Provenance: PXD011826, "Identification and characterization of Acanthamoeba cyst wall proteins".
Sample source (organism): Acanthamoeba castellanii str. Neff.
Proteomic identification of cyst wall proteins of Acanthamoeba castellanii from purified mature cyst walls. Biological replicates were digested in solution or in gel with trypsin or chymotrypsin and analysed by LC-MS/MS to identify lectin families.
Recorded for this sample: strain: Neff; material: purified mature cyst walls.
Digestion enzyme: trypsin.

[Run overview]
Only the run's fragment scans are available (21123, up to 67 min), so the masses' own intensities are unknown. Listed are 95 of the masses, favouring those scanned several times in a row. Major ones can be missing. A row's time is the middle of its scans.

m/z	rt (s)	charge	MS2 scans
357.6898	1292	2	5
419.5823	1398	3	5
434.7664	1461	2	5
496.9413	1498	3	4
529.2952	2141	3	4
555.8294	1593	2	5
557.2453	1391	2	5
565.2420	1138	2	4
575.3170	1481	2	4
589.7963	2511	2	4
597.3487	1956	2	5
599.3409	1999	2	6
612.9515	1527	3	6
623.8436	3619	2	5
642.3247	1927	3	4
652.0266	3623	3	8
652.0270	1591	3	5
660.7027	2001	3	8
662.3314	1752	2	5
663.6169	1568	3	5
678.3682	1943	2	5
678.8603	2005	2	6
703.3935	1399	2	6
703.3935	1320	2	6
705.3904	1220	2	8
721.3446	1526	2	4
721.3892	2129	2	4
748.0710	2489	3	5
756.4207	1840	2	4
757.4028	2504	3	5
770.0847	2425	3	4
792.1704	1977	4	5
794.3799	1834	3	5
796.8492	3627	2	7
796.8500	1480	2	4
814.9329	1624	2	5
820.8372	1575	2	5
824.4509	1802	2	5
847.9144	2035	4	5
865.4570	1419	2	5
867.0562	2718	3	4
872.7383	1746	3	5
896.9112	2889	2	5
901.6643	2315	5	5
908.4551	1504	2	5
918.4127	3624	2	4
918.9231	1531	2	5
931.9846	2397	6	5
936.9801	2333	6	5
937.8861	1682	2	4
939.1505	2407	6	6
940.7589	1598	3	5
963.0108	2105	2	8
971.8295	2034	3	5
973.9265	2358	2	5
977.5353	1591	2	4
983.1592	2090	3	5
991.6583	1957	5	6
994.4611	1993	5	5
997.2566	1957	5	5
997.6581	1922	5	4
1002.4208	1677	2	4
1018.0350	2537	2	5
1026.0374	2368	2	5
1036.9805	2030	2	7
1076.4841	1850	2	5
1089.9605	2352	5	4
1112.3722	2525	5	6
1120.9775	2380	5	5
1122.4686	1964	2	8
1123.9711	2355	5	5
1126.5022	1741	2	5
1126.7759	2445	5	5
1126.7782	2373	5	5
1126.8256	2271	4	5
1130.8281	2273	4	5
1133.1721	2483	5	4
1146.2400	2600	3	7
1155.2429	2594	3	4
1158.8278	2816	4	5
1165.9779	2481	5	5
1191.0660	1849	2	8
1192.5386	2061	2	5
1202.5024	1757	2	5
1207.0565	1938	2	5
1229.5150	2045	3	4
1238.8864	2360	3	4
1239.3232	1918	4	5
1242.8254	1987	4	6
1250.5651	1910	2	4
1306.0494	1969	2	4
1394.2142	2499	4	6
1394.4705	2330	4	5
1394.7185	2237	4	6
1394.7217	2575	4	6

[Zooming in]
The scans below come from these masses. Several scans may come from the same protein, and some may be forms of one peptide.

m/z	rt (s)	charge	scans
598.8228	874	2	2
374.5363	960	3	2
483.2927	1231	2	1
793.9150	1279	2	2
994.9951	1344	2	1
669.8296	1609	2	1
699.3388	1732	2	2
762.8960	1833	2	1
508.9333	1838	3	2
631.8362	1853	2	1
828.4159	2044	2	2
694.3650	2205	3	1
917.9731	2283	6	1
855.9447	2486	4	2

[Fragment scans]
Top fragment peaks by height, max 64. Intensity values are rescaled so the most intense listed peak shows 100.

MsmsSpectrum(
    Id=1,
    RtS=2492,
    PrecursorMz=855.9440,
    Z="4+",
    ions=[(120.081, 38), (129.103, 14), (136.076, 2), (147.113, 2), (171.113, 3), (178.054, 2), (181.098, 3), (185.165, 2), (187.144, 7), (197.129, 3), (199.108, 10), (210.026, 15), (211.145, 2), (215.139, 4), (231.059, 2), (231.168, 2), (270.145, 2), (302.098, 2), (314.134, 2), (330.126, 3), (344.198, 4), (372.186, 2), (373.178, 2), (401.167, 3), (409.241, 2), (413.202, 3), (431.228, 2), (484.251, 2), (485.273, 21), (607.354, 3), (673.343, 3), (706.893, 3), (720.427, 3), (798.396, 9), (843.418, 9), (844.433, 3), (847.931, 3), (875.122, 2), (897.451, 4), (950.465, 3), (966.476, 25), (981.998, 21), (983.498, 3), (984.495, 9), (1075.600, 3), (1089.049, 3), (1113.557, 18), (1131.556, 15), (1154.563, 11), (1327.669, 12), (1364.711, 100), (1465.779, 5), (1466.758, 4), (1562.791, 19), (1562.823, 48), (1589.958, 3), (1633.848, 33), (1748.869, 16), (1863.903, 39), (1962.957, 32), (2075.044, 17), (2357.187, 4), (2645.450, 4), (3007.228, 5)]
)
Best candidate: AGDKIPTDVSFLTLVDDAPTPLGFDDIFANKK
Assignment confidence: confident, 99%
Lower-ranked matches: none close
Source protein: Peroxiredoxin, putative (ACA1_027750, L8HLS8)
Matched peaks: 120.081 -> immonium F, 129.103 -> y1-H2O, 147.113 -> y1, 171.113 -> int(LG), 181.098 -> int(PT-H2O), 187.144 -> int(LT-CO), 197.129 -> int(LT-H2O), 199.108 -> int(PT), 211.145 -> int(IP), 215.139 -> int(LT), 231.059 -> int(DD), 270.145 -> int(APT), 302.098 -> int(DDA), 314.134 -> int(PTD), 330.126 -> int(VDD), 372.186 -> b4, 401.167 -> int(VDDA), 409.241 -> int(PTPL), 413.202 -> int(PTDV), 485.273 -> b5, 607.354 -> y5, 673.343 -> b13 2+, 720.427 -> y6, 798.396 -> b8, 875.122 -> y24 3+, 897.451 -> b9, 966.476 -> b10-H2O, 981.998 -> y18 2+, 984.495 -> b10, 1089.049 -> y20 2+, 1113.557 -> b11-H2O, 1131.556 -> b11, 1154.563 -> y10, 1327.669 -> b13-H2O, 1364.711 -> y12, 1465.779 -> y13, 1562.823 -> y14, 1633.848 -> y15, 1748.869 -> y16, 1863.903 -> y17, 1962.957 -> y18

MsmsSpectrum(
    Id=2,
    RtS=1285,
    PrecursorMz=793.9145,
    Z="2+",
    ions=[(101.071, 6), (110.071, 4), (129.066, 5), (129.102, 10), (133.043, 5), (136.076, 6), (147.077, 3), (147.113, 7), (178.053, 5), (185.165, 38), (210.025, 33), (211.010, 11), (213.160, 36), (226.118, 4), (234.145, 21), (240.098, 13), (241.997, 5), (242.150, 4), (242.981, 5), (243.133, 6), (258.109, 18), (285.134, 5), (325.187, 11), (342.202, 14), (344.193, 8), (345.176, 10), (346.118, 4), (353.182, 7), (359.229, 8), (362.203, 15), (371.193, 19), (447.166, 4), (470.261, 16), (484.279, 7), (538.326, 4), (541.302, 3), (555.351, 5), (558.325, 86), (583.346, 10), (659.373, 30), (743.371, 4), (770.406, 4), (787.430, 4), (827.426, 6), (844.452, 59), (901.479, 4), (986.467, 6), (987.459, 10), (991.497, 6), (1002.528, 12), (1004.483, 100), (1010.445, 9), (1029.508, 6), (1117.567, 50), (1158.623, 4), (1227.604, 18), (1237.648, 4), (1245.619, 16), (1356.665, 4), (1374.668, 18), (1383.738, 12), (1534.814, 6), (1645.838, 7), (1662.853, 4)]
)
Best candidate: VLEQLC[Carbamidomethyl]GQTPVQSK
Assignment confidence: confident, 99%
Lower-ranked matches: none close
Source protein: Ribosomal L5P family Cterminus, putative (ACA1_061660, L8GZ94)
Matched peaks: 101.071 -> immonium Q, 129.102 -> y1-H2O, 133.043 -> immonium C(cam), 147.113 -> y1, 185.165 -> a2, 213.160 -> b2, 234.145 -> y2, 240.098 -> int(EQ-H2O), 242.150 -> int(QL), 243.133 -> int(LE), 258.109 -> int(EQ), 325.187 -> int(PVQ), 342.202 -> b3, 344.193 -> y3-H2O, 345.176 -> y3-NH3, 346.118 -> int(C[Carbamidomethyl]GQ), 353.182 -> int(LEQ-H2O), 362.203 -> y3, 371.193 -> int(LEQ), 447.166 -> int(C[Carbamidomethyl]GQT), 470.261 -> b4, 484.279 -> int(LEQL), 541.302 -> y5-NH3, 555.351 -> a5, 558.325 -> y5, 583.346 -> b5, 659.373 -> y6, 743.371 -> b6, 770.406 -> y7-NH3, 787.430 -> y7, 827.426 -> y8-NH3, 844.452 -> y8, 986.467 -> y9-H2O, 987.459 -> y9-NH3, 1004.483 -> y9, 1029.508 -> b9, 1117.567 -> y10, 1227.604 -> y11-H2O, 1245.619 -> y11, 1356.665 -> y12-H2O, 1374.668 -> y12

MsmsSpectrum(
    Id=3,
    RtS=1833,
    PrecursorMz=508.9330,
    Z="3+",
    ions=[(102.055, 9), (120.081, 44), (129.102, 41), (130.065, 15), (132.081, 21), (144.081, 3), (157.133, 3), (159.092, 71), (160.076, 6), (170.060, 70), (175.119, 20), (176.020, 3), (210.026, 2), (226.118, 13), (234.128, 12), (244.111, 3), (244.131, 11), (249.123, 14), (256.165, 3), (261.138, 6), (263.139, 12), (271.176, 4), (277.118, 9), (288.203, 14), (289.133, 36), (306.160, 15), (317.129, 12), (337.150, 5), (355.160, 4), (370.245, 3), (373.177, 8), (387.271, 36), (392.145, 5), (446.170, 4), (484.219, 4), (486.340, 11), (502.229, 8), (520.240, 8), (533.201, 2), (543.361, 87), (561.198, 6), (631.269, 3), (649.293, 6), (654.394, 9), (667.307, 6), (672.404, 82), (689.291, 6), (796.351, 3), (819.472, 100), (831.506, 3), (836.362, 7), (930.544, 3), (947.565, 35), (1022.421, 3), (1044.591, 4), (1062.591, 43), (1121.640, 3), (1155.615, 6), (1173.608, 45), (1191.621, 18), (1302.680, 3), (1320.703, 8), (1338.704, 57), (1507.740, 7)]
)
Best candidate: WFEDKFEGVVLR
Assignment confidence: confident, 99%
Lower-ranked matches: none close
Source protein: Ribosomal L5P family Cterminus, putative (ACA1_061660, L8GZ94)
Matched peaks: 102.055 -> immonium E, 120.081 -> immonium F, 159.092 -> immonium W, 175.119 -> y1, 244.131 -> int(DK), 249.123 -> int(FE-CO), 256.165 -> int(GVV), 271.176 -> y2-NH3, 277.118 -> int(FE), 288.203 -> y2, 306.160 -> a2, 370.245 -> y3-NH3, 387.271 -> y3, 392.145 -> int(FED), 486.340 -> y4, 520.240 -> int(FEDK), 543.361 -> y5, 654.394 -> y6-H2O, 672.404 -> y6, 689.291 -> b5-NH3, 819.472 -> y7, 836.362 -> b6-NH3, 930.544 -> y8-NH3, 947.565 -> y8, 1022.421 -> b8-NH3, 1044.591 -> y9-H2O, 1062.591 -> y9, 1320.703 -> y11-H2O, 1338.704 -> y11

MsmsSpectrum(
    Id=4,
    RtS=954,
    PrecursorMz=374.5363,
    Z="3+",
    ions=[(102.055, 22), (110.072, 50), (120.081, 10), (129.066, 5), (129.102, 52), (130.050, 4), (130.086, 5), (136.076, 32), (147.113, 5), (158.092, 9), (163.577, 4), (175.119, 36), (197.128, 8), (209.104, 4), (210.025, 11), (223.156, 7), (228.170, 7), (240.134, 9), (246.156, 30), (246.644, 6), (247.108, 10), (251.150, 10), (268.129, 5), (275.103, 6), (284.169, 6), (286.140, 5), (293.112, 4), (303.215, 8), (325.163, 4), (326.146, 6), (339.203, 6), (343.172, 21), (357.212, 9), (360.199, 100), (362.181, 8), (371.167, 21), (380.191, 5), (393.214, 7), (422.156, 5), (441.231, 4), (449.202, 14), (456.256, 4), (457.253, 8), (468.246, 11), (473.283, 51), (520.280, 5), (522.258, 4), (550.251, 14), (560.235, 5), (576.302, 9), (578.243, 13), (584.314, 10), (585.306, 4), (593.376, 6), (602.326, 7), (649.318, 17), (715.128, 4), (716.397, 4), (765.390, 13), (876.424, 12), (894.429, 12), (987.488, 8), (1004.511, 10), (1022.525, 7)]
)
Best candidate: VKEYELNAR
Assignment confidence: confident, 99%
Lower-ranked matches: none close
Source protein: Ribosomal L5P family Cterminus, putative (ACA1_061660, L8GZ94)
Matched peaks: 102.055 -> immonium E, 136.076 -> immonium Y, 158.092 -> y1-NH3, 175.119 -> y1, 228.170 -> b2, 246.156 -> y2, 275.103 -> int(EY-H2O), 293.112 -> int(EY), 325.163 -> b5 2+, 339.203 -> b3-H2O, 343.172 -> y3-NH3, 357.212 -> b3, 360.199 -> y3, 422.156 -> int(EYE), 456.256 -> y4-NH3, 473.283 -> y4, 520.280 -> b4, 550.251 -> int(KEYE), 584.314 -> y5-H2O, 602.326 -> y5, 649.318 -> b5, 765.390 -> y6, 876.424 -> y7-H2O, 894.429 -> y7, 1004.511 -> y8-H2O, 1022.525 -> y8

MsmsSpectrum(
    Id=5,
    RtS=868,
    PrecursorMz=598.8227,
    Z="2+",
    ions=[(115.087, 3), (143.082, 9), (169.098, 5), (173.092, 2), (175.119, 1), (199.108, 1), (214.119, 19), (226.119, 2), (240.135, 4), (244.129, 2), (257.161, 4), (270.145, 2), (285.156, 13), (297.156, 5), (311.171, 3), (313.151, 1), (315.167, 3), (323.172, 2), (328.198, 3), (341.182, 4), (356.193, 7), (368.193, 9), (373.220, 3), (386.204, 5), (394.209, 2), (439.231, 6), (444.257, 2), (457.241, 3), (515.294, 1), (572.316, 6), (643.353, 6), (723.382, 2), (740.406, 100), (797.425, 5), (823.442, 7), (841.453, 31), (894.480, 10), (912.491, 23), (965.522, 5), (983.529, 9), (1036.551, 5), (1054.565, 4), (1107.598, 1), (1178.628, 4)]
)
Best candidate: AAAAATPAGAAPTR
Assignment confidence: confident, 99%
Lower-ranked matches: none close
Source protein: Ribosomal L5P family Cterminus, putative (ACA1_061660, L8GZ94)
Matched peaks: 115.087 -> a2, 143.082 -> b2, 169.098 -> int(PA), 173.092 -> int(AT), 175.119 -> y1, 199.108 -> int(TP), 214.119 -> b3, 226.119 -> int(PAG), 240.135 -> int(AAP), 244.129 -> int(AAT), 257.161 -> a4, 270.145 -> int(ATP), 285.156 -> b4, 297.156 -> int(PAGA), 315.167 -> int(AAAT), 328.198 -> a5, 341.182 -> int(AATP), 356.193 -> b5, 368.193 -> int(PAGAA), 373.220 -> y3, 439.231 -> b6-H2O, 444.257 -> y4, 457.241 -> b6, 515.294 -> y5, 572.316 -> y6, 643.353 -> y7, 723.382 -> y8-NH3, 740.406 -> y8, 823.442 -> y9-H2O, 841.453 -> y9, 894.480 -> y10-H2O, 912.491 -> y10, 965.522 -> y11-H2O, 983.529 -> y11, 1036.551 -> y12-H2O, 1054.565 -> y12, 1107.598 -> y13-H2O

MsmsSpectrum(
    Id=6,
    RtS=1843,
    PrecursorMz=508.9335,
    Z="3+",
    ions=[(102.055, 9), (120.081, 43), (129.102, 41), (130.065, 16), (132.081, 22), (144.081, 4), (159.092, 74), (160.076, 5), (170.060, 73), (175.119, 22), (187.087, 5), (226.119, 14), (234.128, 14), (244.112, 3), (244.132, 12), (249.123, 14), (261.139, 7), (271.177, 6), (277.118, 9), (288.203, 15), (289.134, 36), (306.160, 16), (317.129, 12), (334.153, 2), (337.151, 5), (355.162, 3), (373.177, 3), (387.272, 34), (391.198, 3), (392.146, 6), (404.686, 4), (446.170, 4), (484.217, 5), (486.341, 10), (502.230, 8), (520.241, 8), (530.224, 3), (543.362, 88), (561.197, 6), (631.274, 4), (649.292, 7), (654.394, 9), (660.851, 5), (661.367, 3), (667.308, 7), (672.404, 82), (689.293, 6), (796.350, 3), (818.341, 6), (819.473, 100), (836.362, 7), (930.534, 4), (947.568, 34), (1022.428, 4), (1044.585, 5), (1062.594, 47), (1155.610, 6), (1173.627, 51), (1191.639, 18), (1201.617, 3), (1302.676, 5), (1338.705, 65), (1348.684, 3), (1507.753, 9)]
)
Same precursor as scan 3 and at about the same time. The peaks in common include that scan's y3, y4, y5, y6, y7, y8, y9 and y11.
Best candidate: WFEDKFEGVVLR
Assignment confidence: confident, 99%
Lower-ranked matches: none close
Source protein: Ribosomal L5P family Cterminus, putative (ACA1_061660, L8GZ94)
Matched peaks: 102.055 -> immonium E, 120.081 -> immonium F, 159.092 -> immonium W, 175.119 -> y1, 244.132 -> int(DK), 249.123 -> int(FE-CO), 271.177 -> y2-NH3, 277.118 -> int(FE), 288.203 -> y2, 306.160 -> a2, 334.153 -> b2, 387.272 -> y3, 391.198 -> int(DKF), 392.146 -> int(FED), 486.341 -> y4, 520.241 -> int(FEDK), 543.362 -> y5, 654.394 -> y6-H2O, 660.851 -> y11-H2O 2+, 672.404 -> y6, 689.293 -> b5-NH3, 819.473 -> y7, 836.362 -> b6-NH3, 930.534 -> y8-NH3, 947.568 -> y8, 1022.428 -> b8-NH3, 1044.585 -> y9-H2O, 1062.594 -> y9, 1173.627 -> y10-H2O, 1191.639 -> y10, 1338.705 -> y11

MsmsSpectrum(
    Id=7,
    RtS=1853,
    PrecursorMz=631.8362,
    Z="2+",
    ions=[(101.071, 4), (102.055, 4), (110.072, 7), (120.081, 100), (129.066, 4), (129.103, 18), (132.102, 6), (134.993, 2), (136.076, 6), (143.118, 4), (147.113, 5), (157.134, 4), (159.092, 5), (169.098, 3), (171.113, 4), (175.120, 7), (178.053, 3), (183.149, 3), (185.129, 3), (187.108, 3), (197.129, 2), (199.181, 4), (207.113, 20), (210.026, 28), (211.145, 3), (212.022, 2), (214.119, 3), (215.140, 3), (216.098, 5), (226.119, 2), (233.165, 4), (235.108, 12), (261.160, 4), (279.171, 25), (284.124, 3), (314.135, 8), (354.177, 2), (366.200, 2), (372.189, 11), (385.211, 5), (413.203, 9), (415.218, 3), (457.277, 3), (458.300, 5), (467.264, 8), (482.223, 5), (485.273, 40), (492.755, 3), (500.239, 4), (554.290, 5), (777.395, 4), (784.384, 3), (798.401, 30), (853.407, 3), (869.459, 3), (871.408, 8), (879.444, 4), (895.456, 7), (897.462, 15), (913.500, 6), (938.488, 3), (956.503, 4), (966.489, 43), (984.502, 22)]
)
Relative to scan 1, this peptide measures about 2158.09 Da lighter. The peaks in common include scan 1's b4, b5, b8, b9 and b10.
Best candidate: AGDKIPTDVSFL
Assignment confidence: confident, 99%
Lower-ranked matches: none close
Source protein: Peroxiredoxin, putative (ACA1_027750, L8HLS8)
Matched peaks: 101.071 -> a2, 120.081 -> immonium F, 129.066 -> b2, 132.102 -> y1, 169.098 -> int(VS-H2O), 183.149 -> int(IP-CO), 187.108 -> int(VS), 207.113 -> int(SF-CO), 211.145 -> int(IP), 216.098 -> a3, 235.108 -> int(SF), 261.160 -> y2-H2O, 279.171 -> y2, 314.135 -> int(PTD), 354.177 -> b4-H2O, 366.200 -> y3, 372.189 -> b4, 413.203 -> int(PTDV), 457.277 -> a5, 467.264 -> b5-H2O, 485.273 -> b5, 492.755 -> b10 2+, 500.239 -> int(PTDVS), 798.401 -> b8, 897.462 -> b9, 956.503 -> a10, 966.489 -> b10-H2O, 984.502 -> b10

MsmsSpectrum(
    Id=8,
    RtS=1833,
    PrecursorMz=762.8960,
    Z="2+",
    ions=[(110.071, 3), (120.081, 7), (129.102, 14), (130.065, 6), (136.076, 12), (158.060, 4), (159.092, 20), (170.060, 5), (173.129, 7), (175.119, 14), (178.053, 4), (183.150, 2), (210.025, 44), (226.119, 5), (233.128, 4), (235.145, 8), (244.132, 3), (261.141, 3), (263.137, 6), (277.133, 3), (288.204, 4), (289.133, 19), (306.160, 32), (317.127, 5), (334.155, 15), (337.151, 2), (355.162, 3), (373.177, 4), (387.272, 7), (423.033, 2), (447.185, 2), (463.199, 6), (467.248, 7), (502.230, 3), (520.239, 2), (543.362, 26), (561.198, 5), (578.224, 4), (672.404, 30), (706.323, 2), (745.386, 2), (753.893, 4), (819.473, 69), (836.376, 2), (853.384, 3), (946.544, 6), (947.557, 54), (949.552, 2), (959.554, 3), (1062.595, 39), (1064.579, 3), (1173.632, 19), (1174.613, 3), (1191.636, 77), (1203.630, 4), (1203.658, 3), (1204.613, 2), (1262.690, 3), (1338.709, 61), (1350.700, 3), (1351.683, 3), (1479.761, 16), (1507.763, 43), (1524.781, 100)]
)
Same neutral mass as scan 3, at another charge and at about the same time. Recurring here: scan 3's y1, y2, y3, y5, y6, y7, y9 and y11.
Best candidate: WFEDKFEGVVLR
Assignment confidence: confident, 99%
Lower-ranked matches: none close
Source protein: Ribosomal L5P family Cterminus, putative (ACA1_061660, L8GZ94)
Matched peaks: 120.081 -> immonium F, 159.092 -> immonium W, 175.119 -> y1, 244.132 -> int(DK), 288.204 -> y2, 306.160 -> a2, 334.155 -> b2, 387.272 -> y3, 463.199 -> b3, 520.239 -> int(FEDK), 543.362 -> y5, 578.224 -> b4, 672.404 -> y6, 706.323 -> b5, 753.893 -> parent-H2O 2+, 819.473 -> y7, 853.384 -> b6, 1062.595 -> y9, 1173.632 -> y10-H2O, 1174.613 -> y10-NH3, 1191.636 -> y10, 1338.709 -> y11, 1524.781 -> parent

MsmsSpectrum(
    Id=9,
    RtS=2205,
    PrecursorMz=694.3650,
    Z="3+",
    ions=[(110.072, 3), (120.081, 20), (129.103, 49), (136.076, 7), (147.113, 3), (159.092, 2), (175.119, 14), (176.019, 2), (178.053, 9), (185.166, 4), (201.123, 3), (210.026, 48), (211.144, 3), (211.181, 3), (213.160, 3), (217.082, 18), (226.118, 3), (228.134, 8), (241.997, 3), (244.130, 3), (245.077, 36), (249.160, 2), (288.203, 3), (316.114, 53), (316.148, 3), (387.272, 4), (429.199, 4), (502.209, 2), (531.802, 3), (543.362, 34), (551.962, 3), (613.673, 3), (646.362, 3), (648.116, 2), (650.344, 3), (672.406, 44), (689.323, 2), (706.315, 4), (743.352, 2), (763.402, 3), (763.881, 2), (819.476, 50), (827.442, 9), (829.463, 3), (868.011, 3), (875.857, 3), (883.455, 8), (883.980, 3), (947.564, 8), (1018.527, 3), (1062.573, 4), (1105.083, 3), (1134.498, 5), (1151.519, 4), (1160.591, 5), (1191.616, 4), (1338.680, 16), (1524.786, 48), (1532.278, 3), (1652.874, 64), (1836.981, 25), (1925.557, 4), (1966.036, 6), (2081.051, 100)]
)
Against scan 6, this peptide measures about 556.29 Da heavier. Shared peaks include that scan's y1, y2, y3, y5, y6, y7 and y8.
Best candidate: DEAIKWFEDKFEGVVLR
Assignment confidence: confident, 99%
Lower-ranked matches: none close
Source protein: Ribosomal L5P family Cterminus, putative (ACA1_061660, L8GZ94)
Matched peaks: 120.081 -> immonium F, 159.092 -> immonium W, 175.119 -> y1, 185.166 -> int(VL-CO), 213.160 -> int(VL), 217.082 -> a2, 244.130 -> int(DK), 245.077 -> b2, 288.203 -> y2, 316.114 -> b3, 387.272 -> y3, 429.199 -> b4, 531.802 -> y9 2+, 543.362 -> y5, 672.406 -> y6, 819.476 -> y7, 947.564 -> y8, 1134.498 -> b9, 1524.786 -> y12, 1652.874 -> y13, 1836.981 -> y15, 1966.036 -> y16

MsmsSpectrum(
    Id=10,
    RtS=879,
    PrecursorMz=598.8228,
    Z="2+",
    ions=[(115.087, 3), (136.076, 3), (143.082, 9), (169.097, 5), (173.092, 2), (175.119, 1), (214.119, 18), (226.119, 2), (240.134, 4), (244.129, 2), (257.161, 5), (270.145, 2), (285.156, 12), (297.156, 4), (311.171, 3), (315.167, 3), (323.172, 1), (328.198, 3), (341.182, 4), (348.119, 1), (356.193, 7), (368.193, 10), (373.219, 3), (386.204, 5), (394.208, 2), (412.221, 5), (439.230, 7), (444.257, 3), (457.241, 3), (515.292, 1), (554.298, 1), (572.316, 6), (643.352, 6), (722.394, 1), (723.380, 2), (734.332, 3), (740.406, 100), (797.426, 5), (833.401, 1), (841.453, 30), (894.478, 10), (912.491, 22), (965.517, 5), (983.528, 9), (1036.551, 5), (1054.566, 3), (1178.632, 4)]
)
The same precursor as scan 5 and at about the same time. The peaks in common include scan 5's y5, y6, y7, y8, y9, y10, y11 and y12.
Best candidate: AAAAATPAGAAPTR
Assignment confidence: confident, 99%
Lower-ranked matches: none close
Source protein: Ribosomal L5P family Cterminus, putative (ACA1_061660, L8GZ94)
Matched peaks: 115.087 -> a2, 143.082 -> b2, 169.097 -> int(PA), 173.092 -> int(AT), 175.119 -> y1, 214.119 -> b3, 226.119 -> int(PAG), 240.134 -> int(AAP), 244.129 -> int(AAT), 257.161 -> a4, 270.145 -> int(ATP), 285.156 -> b4, 297.156 -> int(PAGA), 315.167 -> int(AAAT), 328.198 -> a5, 341.182 -> int(AATP), 356.193 -> b5, 368.193 -> int(PAGAA), 373.219 -> y3, 412.221 -> y9-H2O 2+, 439.230 -> b6-H2O, 444.257 -> y4, 457.241 -> b6, 515.292 -> y5, 554.298 -> b7, 572.316 -> y6, 643.352 -> y7, 722.394 -> y8-H2O, 723.380 -> y8-NH3, 740.406 -> y8, 841.453 -> y9, 894.478 -> y10-H2O, 912.491 -> y10, 965.517 -> y11-H2O, 983.528 -> y11, 1036.551 -> y12-H2O, 1054.566 -> y12

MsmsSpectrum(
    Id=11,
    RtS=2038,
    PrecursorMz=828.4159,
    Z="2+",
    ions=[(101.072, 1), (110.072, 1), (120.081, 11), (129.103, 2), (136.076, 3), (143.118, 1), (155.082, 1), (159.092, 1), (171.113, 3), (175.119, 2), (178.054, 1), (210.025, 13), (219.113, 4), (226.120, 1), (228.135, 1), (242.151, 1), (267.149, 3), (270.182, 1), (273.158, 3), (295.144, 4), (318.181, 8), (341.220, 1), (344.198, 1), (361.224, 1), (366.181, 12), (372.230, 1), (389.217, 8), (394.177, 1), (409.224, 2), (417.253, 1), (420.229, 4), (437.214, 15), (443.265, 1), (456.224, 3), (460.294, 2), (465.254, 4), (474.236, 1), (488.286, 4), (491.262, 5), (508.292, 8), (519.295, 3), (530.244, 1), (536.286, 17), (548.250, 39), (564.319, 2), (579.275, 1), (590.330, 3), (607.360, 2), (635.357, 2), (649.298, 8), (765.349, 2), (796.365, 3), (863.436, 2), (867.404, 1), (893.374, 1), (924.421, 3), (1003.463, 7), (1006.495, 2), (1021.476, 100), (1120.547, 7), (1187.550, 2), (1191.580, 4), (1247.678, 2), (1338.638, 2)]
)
Best candidate: VAFFAVPGAFTPGC[Carbamidomethyl]SK
Assignment confidence: confident, 99%
Lower-ranked matches: none close
Source protein: Peroxiredoxin, putative (ACA1_027750, L8HLS8)
Matched peaks: 120.081 -> immonium F, 129.103 -> y1-H2O, 143.118 -> a2, 155.082 -> int(PG), 171.113 -> b2, 219.113 -> int(AF), 226.120 -> int(PGA), 267.149 -> int(FF-CO), 295.144 -> int(FF), 318.181 -> b3, 366.181 -> int(AFF), 394.177 -> y3, 465.254 -> b4, 474.236 -> int(PGAFT), 508.292 -> a5, 530.244 -> y5-H2O, 536.286 -> b5, 548.250 -> y5, 607.360 -> a6, 635.357 -> b6, 649.298 -> y6, 796.365 -> y7, 867.404 -> y8, 924.421 -> y9, 1003.463 -> y10-H2O, 1021.476 -> y10, 1120.547 -> y11, 1191.580 -> y12

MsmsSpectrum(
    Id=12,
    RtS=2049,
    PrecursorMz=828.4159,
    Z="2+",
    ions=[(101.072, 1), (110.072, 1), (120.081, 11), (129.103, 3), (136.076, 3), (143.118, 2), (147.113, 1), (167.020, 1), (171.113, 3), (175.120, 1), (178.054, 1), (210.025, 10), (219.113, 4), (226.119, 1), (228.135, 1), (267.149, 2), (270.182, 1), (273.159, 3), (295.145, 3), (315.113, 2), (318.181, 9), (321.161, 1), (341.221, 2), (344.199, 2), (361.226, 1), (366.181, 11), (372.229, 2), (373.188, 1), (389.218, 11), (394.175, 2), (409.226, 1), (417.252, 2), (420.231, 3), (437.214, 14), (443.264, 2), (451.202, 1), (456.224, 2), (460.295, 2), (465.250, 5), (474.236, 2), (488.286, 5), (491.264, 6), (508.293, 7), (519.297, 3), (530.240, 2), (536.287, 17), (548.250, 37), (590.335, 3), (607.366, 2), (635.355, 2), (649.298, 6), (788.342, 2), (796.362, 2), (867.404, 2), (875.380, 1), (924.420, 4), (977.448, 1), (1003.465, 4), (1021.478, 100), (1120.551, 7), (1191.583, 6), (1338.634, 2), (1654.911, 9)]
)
The same precursor as scan 11 and at about the same time. The peaks in common include that scan's y5, y6, y7, y8, y9, y10, y11 and y12.
Best candidate: VAFFAVPGAFTPGC[Carbamidomethyl]SK
Assignment confidence: confident, 99%
Lower-ranked matches: none close
Source protein: Peroxiredoxin, putative (ACA1_027750, L8HLS8)
Matched peaks: 120.081 -> immonium F, 129.103 -> y1-H2O, 143.118 -> a2, 147.113 -> y1, 171.113 -> b2, 219.113 -> int(AF), 226.119 -> int(PGA), 267.149 -> int(FF-CO), 295.145 -> int(FF), 315.113 -> int(PGC[Carbamidomethyl]), 318.181 -> b3, 366.181 -> int(AFF), 373.188 -> int(PGAF), 394.175 -> y3, 451.202 -> y4, 465.250 -> b4, 474.236 -> int(PGAFT), 508.293 -> a5, 530.240 -> y5-H2O, 536.287 -> b5, 548.250 -> y5, 635.355 -> b6, 649.298 -> y6, 796.362 -> y7, 867.404 -> y8, 924.420 -> y9, 1003.465 -> y10-H2O, 1021.478 -> y10, 1120.551 -> y11, 1191.583 -> y12

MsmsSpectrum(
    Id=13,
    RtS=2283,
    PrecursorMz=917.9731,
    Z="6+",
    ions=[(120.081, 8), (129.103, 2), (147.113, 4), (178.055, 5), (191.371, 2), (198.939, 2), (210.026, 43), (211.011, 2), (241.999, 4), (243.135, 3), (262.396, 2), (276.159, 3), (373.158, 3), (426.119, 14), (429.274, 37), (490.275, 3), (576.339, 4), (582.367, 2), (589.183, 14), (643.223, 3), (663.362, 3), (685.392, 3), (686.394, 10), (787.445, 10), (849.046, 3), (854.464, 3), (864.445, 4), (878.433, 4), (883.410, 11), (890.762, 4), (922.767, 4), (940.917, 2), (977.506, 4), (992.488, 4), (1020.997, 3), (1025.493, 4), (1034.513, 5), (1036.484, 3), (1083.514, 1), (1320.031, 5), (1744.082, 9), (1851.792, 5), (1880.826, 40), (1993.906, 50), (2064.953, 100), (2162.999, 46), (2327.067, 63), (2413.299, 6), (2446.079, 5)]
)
Best candidate: no peptide assigned

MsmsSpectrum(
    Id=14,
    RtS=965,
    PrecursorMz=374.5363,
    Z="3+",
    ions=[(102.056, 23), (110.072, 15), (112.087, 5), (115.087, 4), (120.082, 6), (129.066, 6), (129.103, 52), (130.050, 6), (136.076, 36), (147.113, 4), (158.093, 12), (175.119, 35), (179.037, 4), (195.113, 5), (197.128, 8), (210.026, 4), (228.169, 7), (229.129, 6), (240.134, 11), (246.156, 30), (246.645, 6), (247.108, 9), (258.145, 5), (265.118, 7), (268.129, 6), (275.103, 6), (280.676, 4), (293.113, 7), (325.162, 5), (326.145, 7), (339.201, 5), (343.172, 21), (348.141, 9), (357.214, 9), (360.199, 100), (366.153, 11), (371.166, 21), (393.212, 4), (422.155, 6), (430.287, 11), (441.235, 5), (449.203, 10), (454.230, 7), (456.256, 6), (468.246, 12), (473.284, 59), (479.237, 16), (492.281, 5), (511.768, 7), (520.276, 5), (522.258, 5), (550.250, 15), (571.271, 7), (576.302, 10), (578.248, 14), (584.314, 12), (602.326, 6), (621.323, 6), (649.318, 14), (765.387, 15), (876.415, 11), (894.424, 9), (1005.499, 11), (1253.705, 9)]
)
The same precursor as scan 4 and at about the same time. Recurring here: that scan's b5 2+, y1, y2, y3, y4, y5, y6 and y7.
Best candidate: VKEYELNAR
Assignment confidence: confident, 99%
Lower-ranked matches: none close
Source protein: Ribosomal L5P family Cterminus, putative (ACA1_061660, L8GZ94)
Matched peaks: 102.056 -> immonium E, 112.087 -> immonium R-NH3, 136.076 -> immonium Y, 158.093 -> y1-NH3, 175.119 -> y1, 228.169 -> b2, 229.129 -> y2-NH3, 240.134 -> int(KE-H2O), 246.156 -> y2, 258.145 -> int(KE), 265.118 -> int(EY-CO), 275.103 -> int(EY-H2O), 293.113 -> int(EY), 325.162 -> b5 2+, 339.201 -> b3-H2O, 343.172 -> y3-NH3, 357.214 -> b3, 360.199 -> y3, 422.155 -> int(EYE), 456.256 -> y4-NH3, 473.284 -> y4, 492.281 -> a4, 511.768 -> y8 2+, 520.276 -> b4, 550.250 -> int(KEYE), 584.314 -> y5-H2O, 602.326 -> y5, 621.323 -> a5, 649.318 -> b5, 765.387 -> y6, 876.415 -> y7-H2O, 894.424 -> y7, 1005.499 -> y8-NH3

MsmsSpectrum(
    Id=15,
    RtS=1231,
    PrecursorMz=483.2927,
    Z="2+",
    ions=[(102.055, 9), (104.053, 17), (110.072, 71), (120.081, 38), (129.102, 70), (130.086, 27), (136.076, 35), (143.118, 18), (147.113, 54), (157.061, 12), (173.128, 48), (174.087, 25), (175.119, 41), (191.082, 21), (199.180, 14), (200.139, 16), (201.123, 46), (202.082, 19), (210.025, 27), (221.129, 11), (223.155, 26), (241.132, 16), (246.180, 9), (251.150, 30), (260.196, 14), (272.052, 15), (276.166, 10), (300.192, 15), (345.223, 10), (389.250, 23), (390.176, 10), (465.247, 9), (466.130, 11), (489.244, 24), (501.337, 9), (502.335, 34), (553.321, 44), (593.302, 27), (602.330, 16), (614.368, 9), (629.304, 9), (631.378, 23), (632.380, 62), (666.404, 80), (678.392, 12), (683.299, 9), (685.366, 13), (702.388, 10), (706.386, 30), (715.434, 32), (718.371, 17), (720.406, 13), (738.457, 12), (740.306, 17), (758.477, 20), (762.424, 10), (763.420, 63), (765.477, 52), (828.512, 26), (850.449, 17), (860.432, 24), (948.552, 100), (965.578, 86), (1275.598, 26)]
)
Best candidate: HLVDAGIIK
Assignment confidence: confident, 99%
Lower-ranked matches: none close
Source protein: YiaA/B two helix domain containing protein (ACA1_267320, L8H428)
Matched peaks: 110.072 -> immonium H, 129.102 -> y1-H2O, 130.086 -> y1-NH3, 147.113 -> y1, 223.155 -> a2, 251.150 -> b2, 260.196 -> y2, 465.247 -> b4, 501.337 -> y5, 593.302 -> b6, 678.392 -> a7, 706.386 -> b7, 715.434 -> y7, 828.512 -> y8, 965.578 -> parent

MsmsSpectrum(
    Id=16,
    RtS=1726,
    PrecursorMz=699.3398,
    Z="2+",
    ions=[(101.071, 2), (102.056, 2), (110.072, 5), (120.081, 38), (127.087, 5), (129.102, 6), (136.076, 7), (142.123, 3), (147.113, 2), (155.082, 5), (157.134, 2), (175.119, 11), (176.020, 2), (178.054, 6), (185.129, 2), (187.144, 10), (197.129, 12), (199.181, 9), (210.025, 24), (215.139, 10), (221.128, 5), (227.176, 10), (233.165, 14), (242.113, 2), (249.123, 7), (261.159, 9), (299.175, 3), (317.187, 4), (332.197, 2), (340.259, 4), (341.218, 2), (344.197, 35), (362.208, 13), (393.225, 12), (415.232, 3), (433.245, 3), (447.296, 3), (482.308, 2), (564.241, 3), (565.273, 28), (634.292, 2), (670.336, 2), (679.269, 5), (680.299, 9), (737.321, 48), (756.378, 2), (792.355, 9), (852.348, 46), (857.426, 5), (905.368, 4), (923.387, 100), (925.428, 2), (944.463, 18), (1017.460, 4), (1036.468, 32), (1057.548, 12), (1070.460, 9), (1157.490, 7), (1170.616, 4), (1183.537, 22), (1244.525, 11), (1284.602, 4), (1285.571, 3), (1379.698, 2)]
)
Best candidate: ITFLADGN[Deamidated]GDFAR
Assignment confidence: confident, 99%
Lower-ranked matches: none close
Source protein: Peroxiredoxin, putative (ACA1_027750, L8HLS8)
Matched peaks: 120.081 -> immonium F, 157.134 -> int(LA-CO), 175.119 -> y1, 185.129 -> int(LA), 187.144 -> a2, 197.129 -> b2-H2O, 215.139 -> b2, 221.128 -> int(TF-CO), 233.165 -> int(FL-CO), 249.123 -> int(TF), 261.159 -> int(FL), 332.197 -> int(FLA), 344.197 -> b3-H2O, 362.208 -> b3, 393.225 -> y3, 433.245 -> int(TFLA), 565.273 -> y5, 680.299 -> y6, 737.321 -> y7, 852.348 -> y8, 905.368 -> y9-H2O, 923.387 -> y9, 1036.468 -> y10, 1183.537 -> y11

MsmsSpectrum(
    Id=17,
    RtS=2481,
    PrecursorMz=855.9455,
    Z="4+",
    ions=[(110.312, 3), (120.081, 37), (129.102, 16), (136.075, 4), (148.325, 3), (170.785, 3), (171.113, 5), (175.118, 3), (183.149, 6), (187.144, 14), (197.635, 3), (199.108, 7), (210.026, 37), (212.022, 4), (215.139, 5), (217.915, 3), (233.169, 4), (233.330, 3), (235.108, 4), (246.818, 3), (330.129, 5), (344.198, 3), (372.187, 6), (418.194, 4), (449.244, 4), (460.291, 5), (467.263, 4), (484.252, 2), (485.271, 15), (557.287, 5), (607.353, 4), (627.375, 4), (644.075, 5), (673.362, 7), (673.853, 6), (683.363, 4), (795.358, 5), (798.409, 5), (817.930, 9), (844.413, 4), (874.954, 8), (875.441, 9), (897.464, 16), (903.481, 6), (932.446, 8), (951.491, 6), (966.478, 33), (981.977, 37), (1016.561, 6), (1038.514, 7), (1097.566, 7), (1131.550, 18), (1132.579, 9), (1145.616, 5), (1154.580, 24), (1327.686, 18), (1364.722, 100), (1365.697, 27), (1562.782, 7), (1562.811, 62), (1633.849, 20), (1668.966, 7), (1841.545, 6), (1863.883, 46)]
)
The same precursor as scan 1 and at about the same time. Recurring here: that scan's b11, y5, y10, y12, y14, y15, y17 and y18 2+.
Best candidate: AGDKIPTDVSFLTLVDDAPTPLGFDDIFANKK
Assignment confidence: confident, 99%
Lower-ranked matches: none close
Source protein: Peroxiredoxin, putative (ACA1_027750, L8HLS8)
Matched peaks: 120.081 -> immonium F, 129.102 -> y1-H2O, 171.113 -> int(LG), 187.144 -> int(LT-CO), 199.108 -> int(PT), 215.139 -> int(LT), 235.108 -> int(SF), 330.129 -> int(VDD), 372.187 -> b4, 449.244 -> b9 2+, 460.291 -> y4, 467.263 -> b5-H2O, 485.271 -> b5, 557.287 -> b11-H2O 2+, 607.353 -> y5, 673.362 -> b13 2+, 673.853 -> y12-H2O 2+, 683.363 -> b7, 798.409 -> b8, 874.954 -> y16 2+, 897.464 -> b9, 932.446 -> y17 2+, 966.478 -> b10-H2O, 981.977 -> y18 2+, 1097.566 -> y9, 1131.550 -> b11, 1145.616 -> y21 2+, 1154.580 -> y10, 1327.686 -> b13-H2O, 1364.722 -> y12, 1562.811 -> y14, 1633.849 -> y15, 1863.883 -> y17

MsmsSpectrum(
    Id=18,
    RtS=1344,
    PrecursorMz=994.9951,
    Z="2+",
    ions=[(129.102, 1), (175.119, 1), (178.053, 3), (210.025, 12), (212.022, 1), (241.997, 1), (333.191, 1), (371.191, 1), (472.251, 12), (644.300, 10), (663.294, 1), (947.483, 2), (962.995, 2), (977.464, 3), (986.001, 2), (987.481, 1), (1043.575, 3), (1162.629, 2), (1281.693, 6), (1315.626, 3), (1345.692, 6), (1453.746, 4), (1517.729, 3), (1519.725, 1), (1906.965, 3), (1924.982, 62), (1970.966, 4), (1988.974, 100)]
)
Best candidate: no confident match

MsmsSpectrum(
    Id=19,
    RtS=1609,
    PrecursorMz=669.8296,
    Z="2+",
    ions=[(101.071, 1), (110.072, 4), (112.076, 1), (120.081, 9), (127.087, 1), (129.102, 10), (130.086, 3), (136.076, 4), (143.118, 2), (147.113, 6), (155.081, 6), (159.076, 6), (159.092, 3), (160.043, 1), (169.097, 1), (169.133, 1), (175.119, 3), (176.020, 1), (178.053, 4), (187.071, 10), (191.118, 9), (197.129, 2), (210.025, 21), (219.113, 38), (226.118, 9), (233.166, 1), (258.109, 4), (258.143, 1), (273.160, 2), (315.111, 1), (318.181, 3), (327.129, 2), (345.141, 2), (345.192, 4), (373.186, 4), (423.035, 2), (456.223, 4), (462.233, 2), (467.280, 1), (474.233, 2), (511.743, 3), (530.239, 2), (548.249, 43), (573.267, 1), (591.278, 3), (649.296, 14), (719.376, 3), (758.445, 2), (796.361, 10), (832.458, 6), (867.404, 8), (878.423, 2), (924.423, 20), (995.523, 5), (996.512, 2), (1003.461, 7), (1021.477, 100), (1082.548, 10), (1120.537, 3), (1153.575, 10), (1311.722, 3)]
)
Compared with scan 11, this peptide measures about 317.17 Da lighter. Recurring here: that scan's y5, y6, y7, y8, y9, y10 and y11. Moved by the same mass: scan 11's b5 to 219.113 (b2 here), b6 to 318.181 (b3 here).
Best candidate: FAVPGAFTPGC[Carbamidomethyl]SK
Assignment confidence: confident, 99%
Lower-ranked matches: none close
Source protein: Peroxiredoxin, putative (ACA1_027750, L8HLS8)
Matched peaks: 120.081 -> immonium F, 127.087 -> int(PG-CO), 129.102 -> y1-H2O, 130.086 -> y1-NH3, 147.113 -> y1, 155.081 -> int(PG), 169.133 -> int(VP-CO), 191.118 -> a2, 197.129 -> int(VP), 219.113 -> b2, 226.118 -> int(PGA), 315.111 -> int(PGC[Carbamidomethyl]), 318.181 -> b3, 373.186 -> int(PGAF), 474.233 -> int(PGAFT), 530.239 -> y5-H2O, 548.249 -> y5, 649.296 -> y6, 796.361 -> y7, 867.404 -> y8, 924.423 -> y9, 1003.461 -> y10-H2O, 1021.477 -> y10, 1120.537 -> y11

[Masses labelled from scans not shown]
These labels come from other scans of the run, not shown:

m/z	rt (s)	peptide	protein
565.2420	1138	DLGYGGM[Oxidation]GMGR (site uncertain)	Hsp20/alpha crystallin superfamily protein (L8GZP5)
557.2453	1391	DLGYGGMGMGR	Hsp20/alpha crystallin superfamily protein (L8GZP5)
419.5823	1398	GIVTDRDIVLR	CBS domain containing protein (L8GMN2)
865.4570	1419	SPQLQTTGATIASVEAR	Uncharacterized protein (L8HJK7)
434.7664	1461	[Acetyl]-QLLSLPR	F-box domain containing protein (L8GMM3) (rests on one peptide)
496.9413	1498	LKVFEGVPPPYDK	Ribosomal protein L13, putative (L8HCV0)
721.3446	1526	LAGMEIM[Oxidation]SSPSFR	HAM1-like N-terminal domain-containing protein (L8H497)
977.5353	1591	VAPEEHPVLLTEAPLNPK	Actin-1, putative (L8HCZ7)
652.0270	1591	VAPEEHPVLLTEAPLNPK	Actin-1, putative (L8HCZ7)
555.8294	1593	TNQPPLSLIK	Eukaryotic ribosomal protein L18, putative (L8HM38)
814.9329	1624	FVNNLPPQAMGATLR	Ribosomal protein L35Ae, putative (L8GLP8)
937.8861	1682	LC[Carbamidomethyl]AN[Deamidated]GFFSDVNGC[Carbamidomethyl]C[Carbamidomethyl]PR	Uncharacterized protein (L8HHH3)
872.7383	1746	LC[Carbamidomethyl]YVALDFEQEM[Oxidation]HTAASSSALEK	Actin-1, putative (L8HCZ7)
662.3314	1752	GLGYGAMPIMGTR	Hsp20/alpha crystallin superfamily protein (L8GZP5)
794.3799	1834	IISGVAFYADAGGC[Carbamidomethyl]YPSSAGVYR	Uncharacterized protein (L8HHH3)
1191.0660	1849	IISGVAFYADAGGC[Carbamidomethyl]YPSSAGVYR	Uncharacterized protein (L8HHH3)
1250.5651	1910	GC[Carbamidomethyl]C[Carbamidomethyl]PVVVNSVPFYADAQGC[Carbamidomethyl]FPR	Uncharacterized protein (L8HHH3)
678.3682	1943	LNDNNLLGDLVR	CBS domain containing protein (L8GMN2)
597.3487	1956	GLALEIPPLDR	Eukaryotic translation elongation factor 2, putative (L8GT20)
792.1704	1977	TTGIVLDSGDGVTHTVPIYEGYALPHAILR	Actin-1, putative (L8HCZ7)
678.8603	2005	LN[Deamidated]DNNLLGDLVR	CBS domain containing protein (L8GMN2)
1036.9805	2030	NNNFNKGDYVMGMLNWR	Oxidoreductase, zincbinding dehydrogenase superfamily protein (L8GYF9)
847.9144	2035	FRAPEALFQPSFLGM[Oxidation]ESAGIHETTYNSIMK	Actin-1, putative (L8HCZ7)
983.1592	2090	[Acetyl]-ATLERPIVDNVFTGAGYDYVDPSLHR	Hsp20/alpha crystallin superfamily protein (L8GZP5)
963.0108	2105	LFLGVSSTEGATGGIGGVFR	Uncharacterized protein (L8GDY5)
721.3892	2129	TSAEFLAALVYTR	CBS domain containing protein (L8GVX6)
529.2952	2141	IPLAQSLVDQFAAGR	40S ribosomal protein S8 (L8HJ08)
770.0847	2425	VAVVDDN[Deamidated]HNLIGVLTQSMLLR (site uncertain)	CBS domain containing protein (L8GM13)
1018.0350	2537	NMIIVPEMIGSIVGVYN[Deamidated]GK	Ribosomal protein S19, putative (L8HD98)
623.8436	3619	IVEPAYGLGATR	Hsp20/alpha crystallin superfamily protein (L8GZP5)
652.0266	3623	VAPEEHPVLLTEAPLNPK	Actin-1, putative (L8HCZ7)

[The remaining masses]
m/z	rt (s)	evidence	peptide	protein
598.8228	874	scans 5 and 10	AAAAATPAGAAPTR	Ribosomal L5P family Cterminus, putative (L8GZ94)
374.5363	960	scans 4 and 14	VKEYELNAR	Ribosomal L5P family Cterminus, putative (L8GZ94)
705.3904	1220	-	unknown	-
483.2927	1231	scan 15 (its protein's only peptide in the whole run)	HLVDAGIIK	YiaA/B two helix domain containing protein (L8H428) (rests on one peptide)
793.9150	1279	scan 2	VLEQLC[Carbamidomethyl]GQTPVQSK	Ribosomal L5P family Cterminus, putative (L8GZ94)
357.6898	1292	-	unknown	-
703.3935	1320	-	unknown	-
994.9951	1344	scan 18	unknown	-
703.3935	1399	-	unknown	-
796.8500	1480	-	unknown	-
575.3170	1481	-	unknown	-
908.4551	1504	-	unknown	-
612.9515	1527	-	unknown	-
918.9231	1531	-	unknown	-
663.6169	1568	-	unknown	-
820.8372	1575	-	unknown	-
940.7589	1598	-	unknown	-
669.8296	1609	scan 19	FAVPGAFTPGC[Carbamidomethyl]SK	Peroxiredoxin, putative (L8HLS8)
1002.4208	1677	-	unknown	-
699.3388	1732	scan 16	ITFLADGN[Deamidated]GDFAR	Peroxiredoxin, putative (L8HLS8)
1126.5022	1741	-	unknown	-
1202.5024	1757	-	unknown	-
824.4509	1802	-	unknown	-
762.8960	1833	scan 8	WFEDKFEGVVLR	Ribosomal L5P family Cterminus, putative (L8GZ94)
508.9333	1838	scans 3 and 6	WFEDKFEGVVLR	Ribosomal L5P family Cterminus, putative (L8GZ94)
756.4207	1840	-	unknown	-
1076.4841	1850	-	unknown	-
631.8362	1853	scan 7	AGDKIPTDVSFL	Peroxiredoxin, putative (L8HLS8)
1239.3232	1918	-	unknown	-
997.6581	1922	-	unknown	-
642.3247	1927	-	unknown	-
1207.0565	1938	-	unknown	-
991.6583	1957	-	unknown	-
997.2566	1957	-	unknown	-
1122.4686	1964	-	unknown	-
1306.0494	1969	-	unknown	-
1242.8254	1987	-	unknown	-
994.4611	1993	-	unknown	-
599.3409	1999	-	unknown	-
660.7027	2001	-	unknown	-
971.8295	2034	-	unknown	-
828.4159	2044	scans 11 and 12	VAFFAVPGAFTPGC[Carbamidomethyl]SK	Peroxiredoxin, putative (L8HLS8)
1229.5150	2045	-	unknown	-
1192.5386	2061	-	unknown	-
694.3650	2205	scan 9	DEAIKWFEDKFEGVVLR	Ribosomal L5P family Cterminus, putative (L8GZ94)
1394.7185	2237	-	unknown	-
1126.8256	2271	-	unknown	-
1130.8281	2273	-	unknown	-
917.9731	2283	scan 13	unknown	-
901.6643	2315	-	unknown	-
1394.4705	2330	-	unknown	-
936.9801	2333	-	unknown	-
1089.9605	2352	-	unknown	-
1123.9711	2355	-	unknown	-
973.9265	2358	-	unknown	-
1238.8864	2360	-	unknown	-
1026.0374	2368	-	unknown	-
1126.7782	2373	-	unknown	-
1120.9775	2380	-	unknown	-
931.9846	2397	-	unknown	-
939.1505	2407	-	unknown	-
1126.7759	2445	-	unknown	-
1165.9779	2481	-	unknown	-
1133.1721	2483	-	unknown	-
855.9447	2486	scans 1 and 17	AGDKIPTDVSFLTLVDDAPTPLGFDDIFANKK	Peroxiredoxin, putative (L8HLS8)
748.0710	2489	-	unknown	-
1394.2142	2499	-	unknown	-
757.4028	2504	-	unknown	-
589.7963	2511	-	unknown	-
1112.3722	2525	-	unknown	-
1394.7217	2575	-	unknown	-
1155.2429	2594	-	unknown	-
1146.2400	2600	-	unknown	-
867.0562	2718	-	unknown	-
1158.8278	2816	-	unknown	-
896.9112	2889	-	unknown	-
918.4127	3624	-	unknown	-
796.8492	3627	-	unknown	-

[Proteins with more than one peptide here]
- Scans 1, 7, 11, 12, 16, 17 and 19: 5 peptides of Peroxiredoxin, putative (ACA1_027750, L8HLS8). These scans cover residues 5-52 and 133-145 of its 195 residues.
- Scans 2, 3, 4, 5, 6, 8, 9, 10 and 14: 5 peptides of Ribosomal L5P family Cterminus, putative (ACA1_061660, L8GZ94). These scans cover residues 6-19, 53-66, 103-111 and 174-190 of its 192 residues.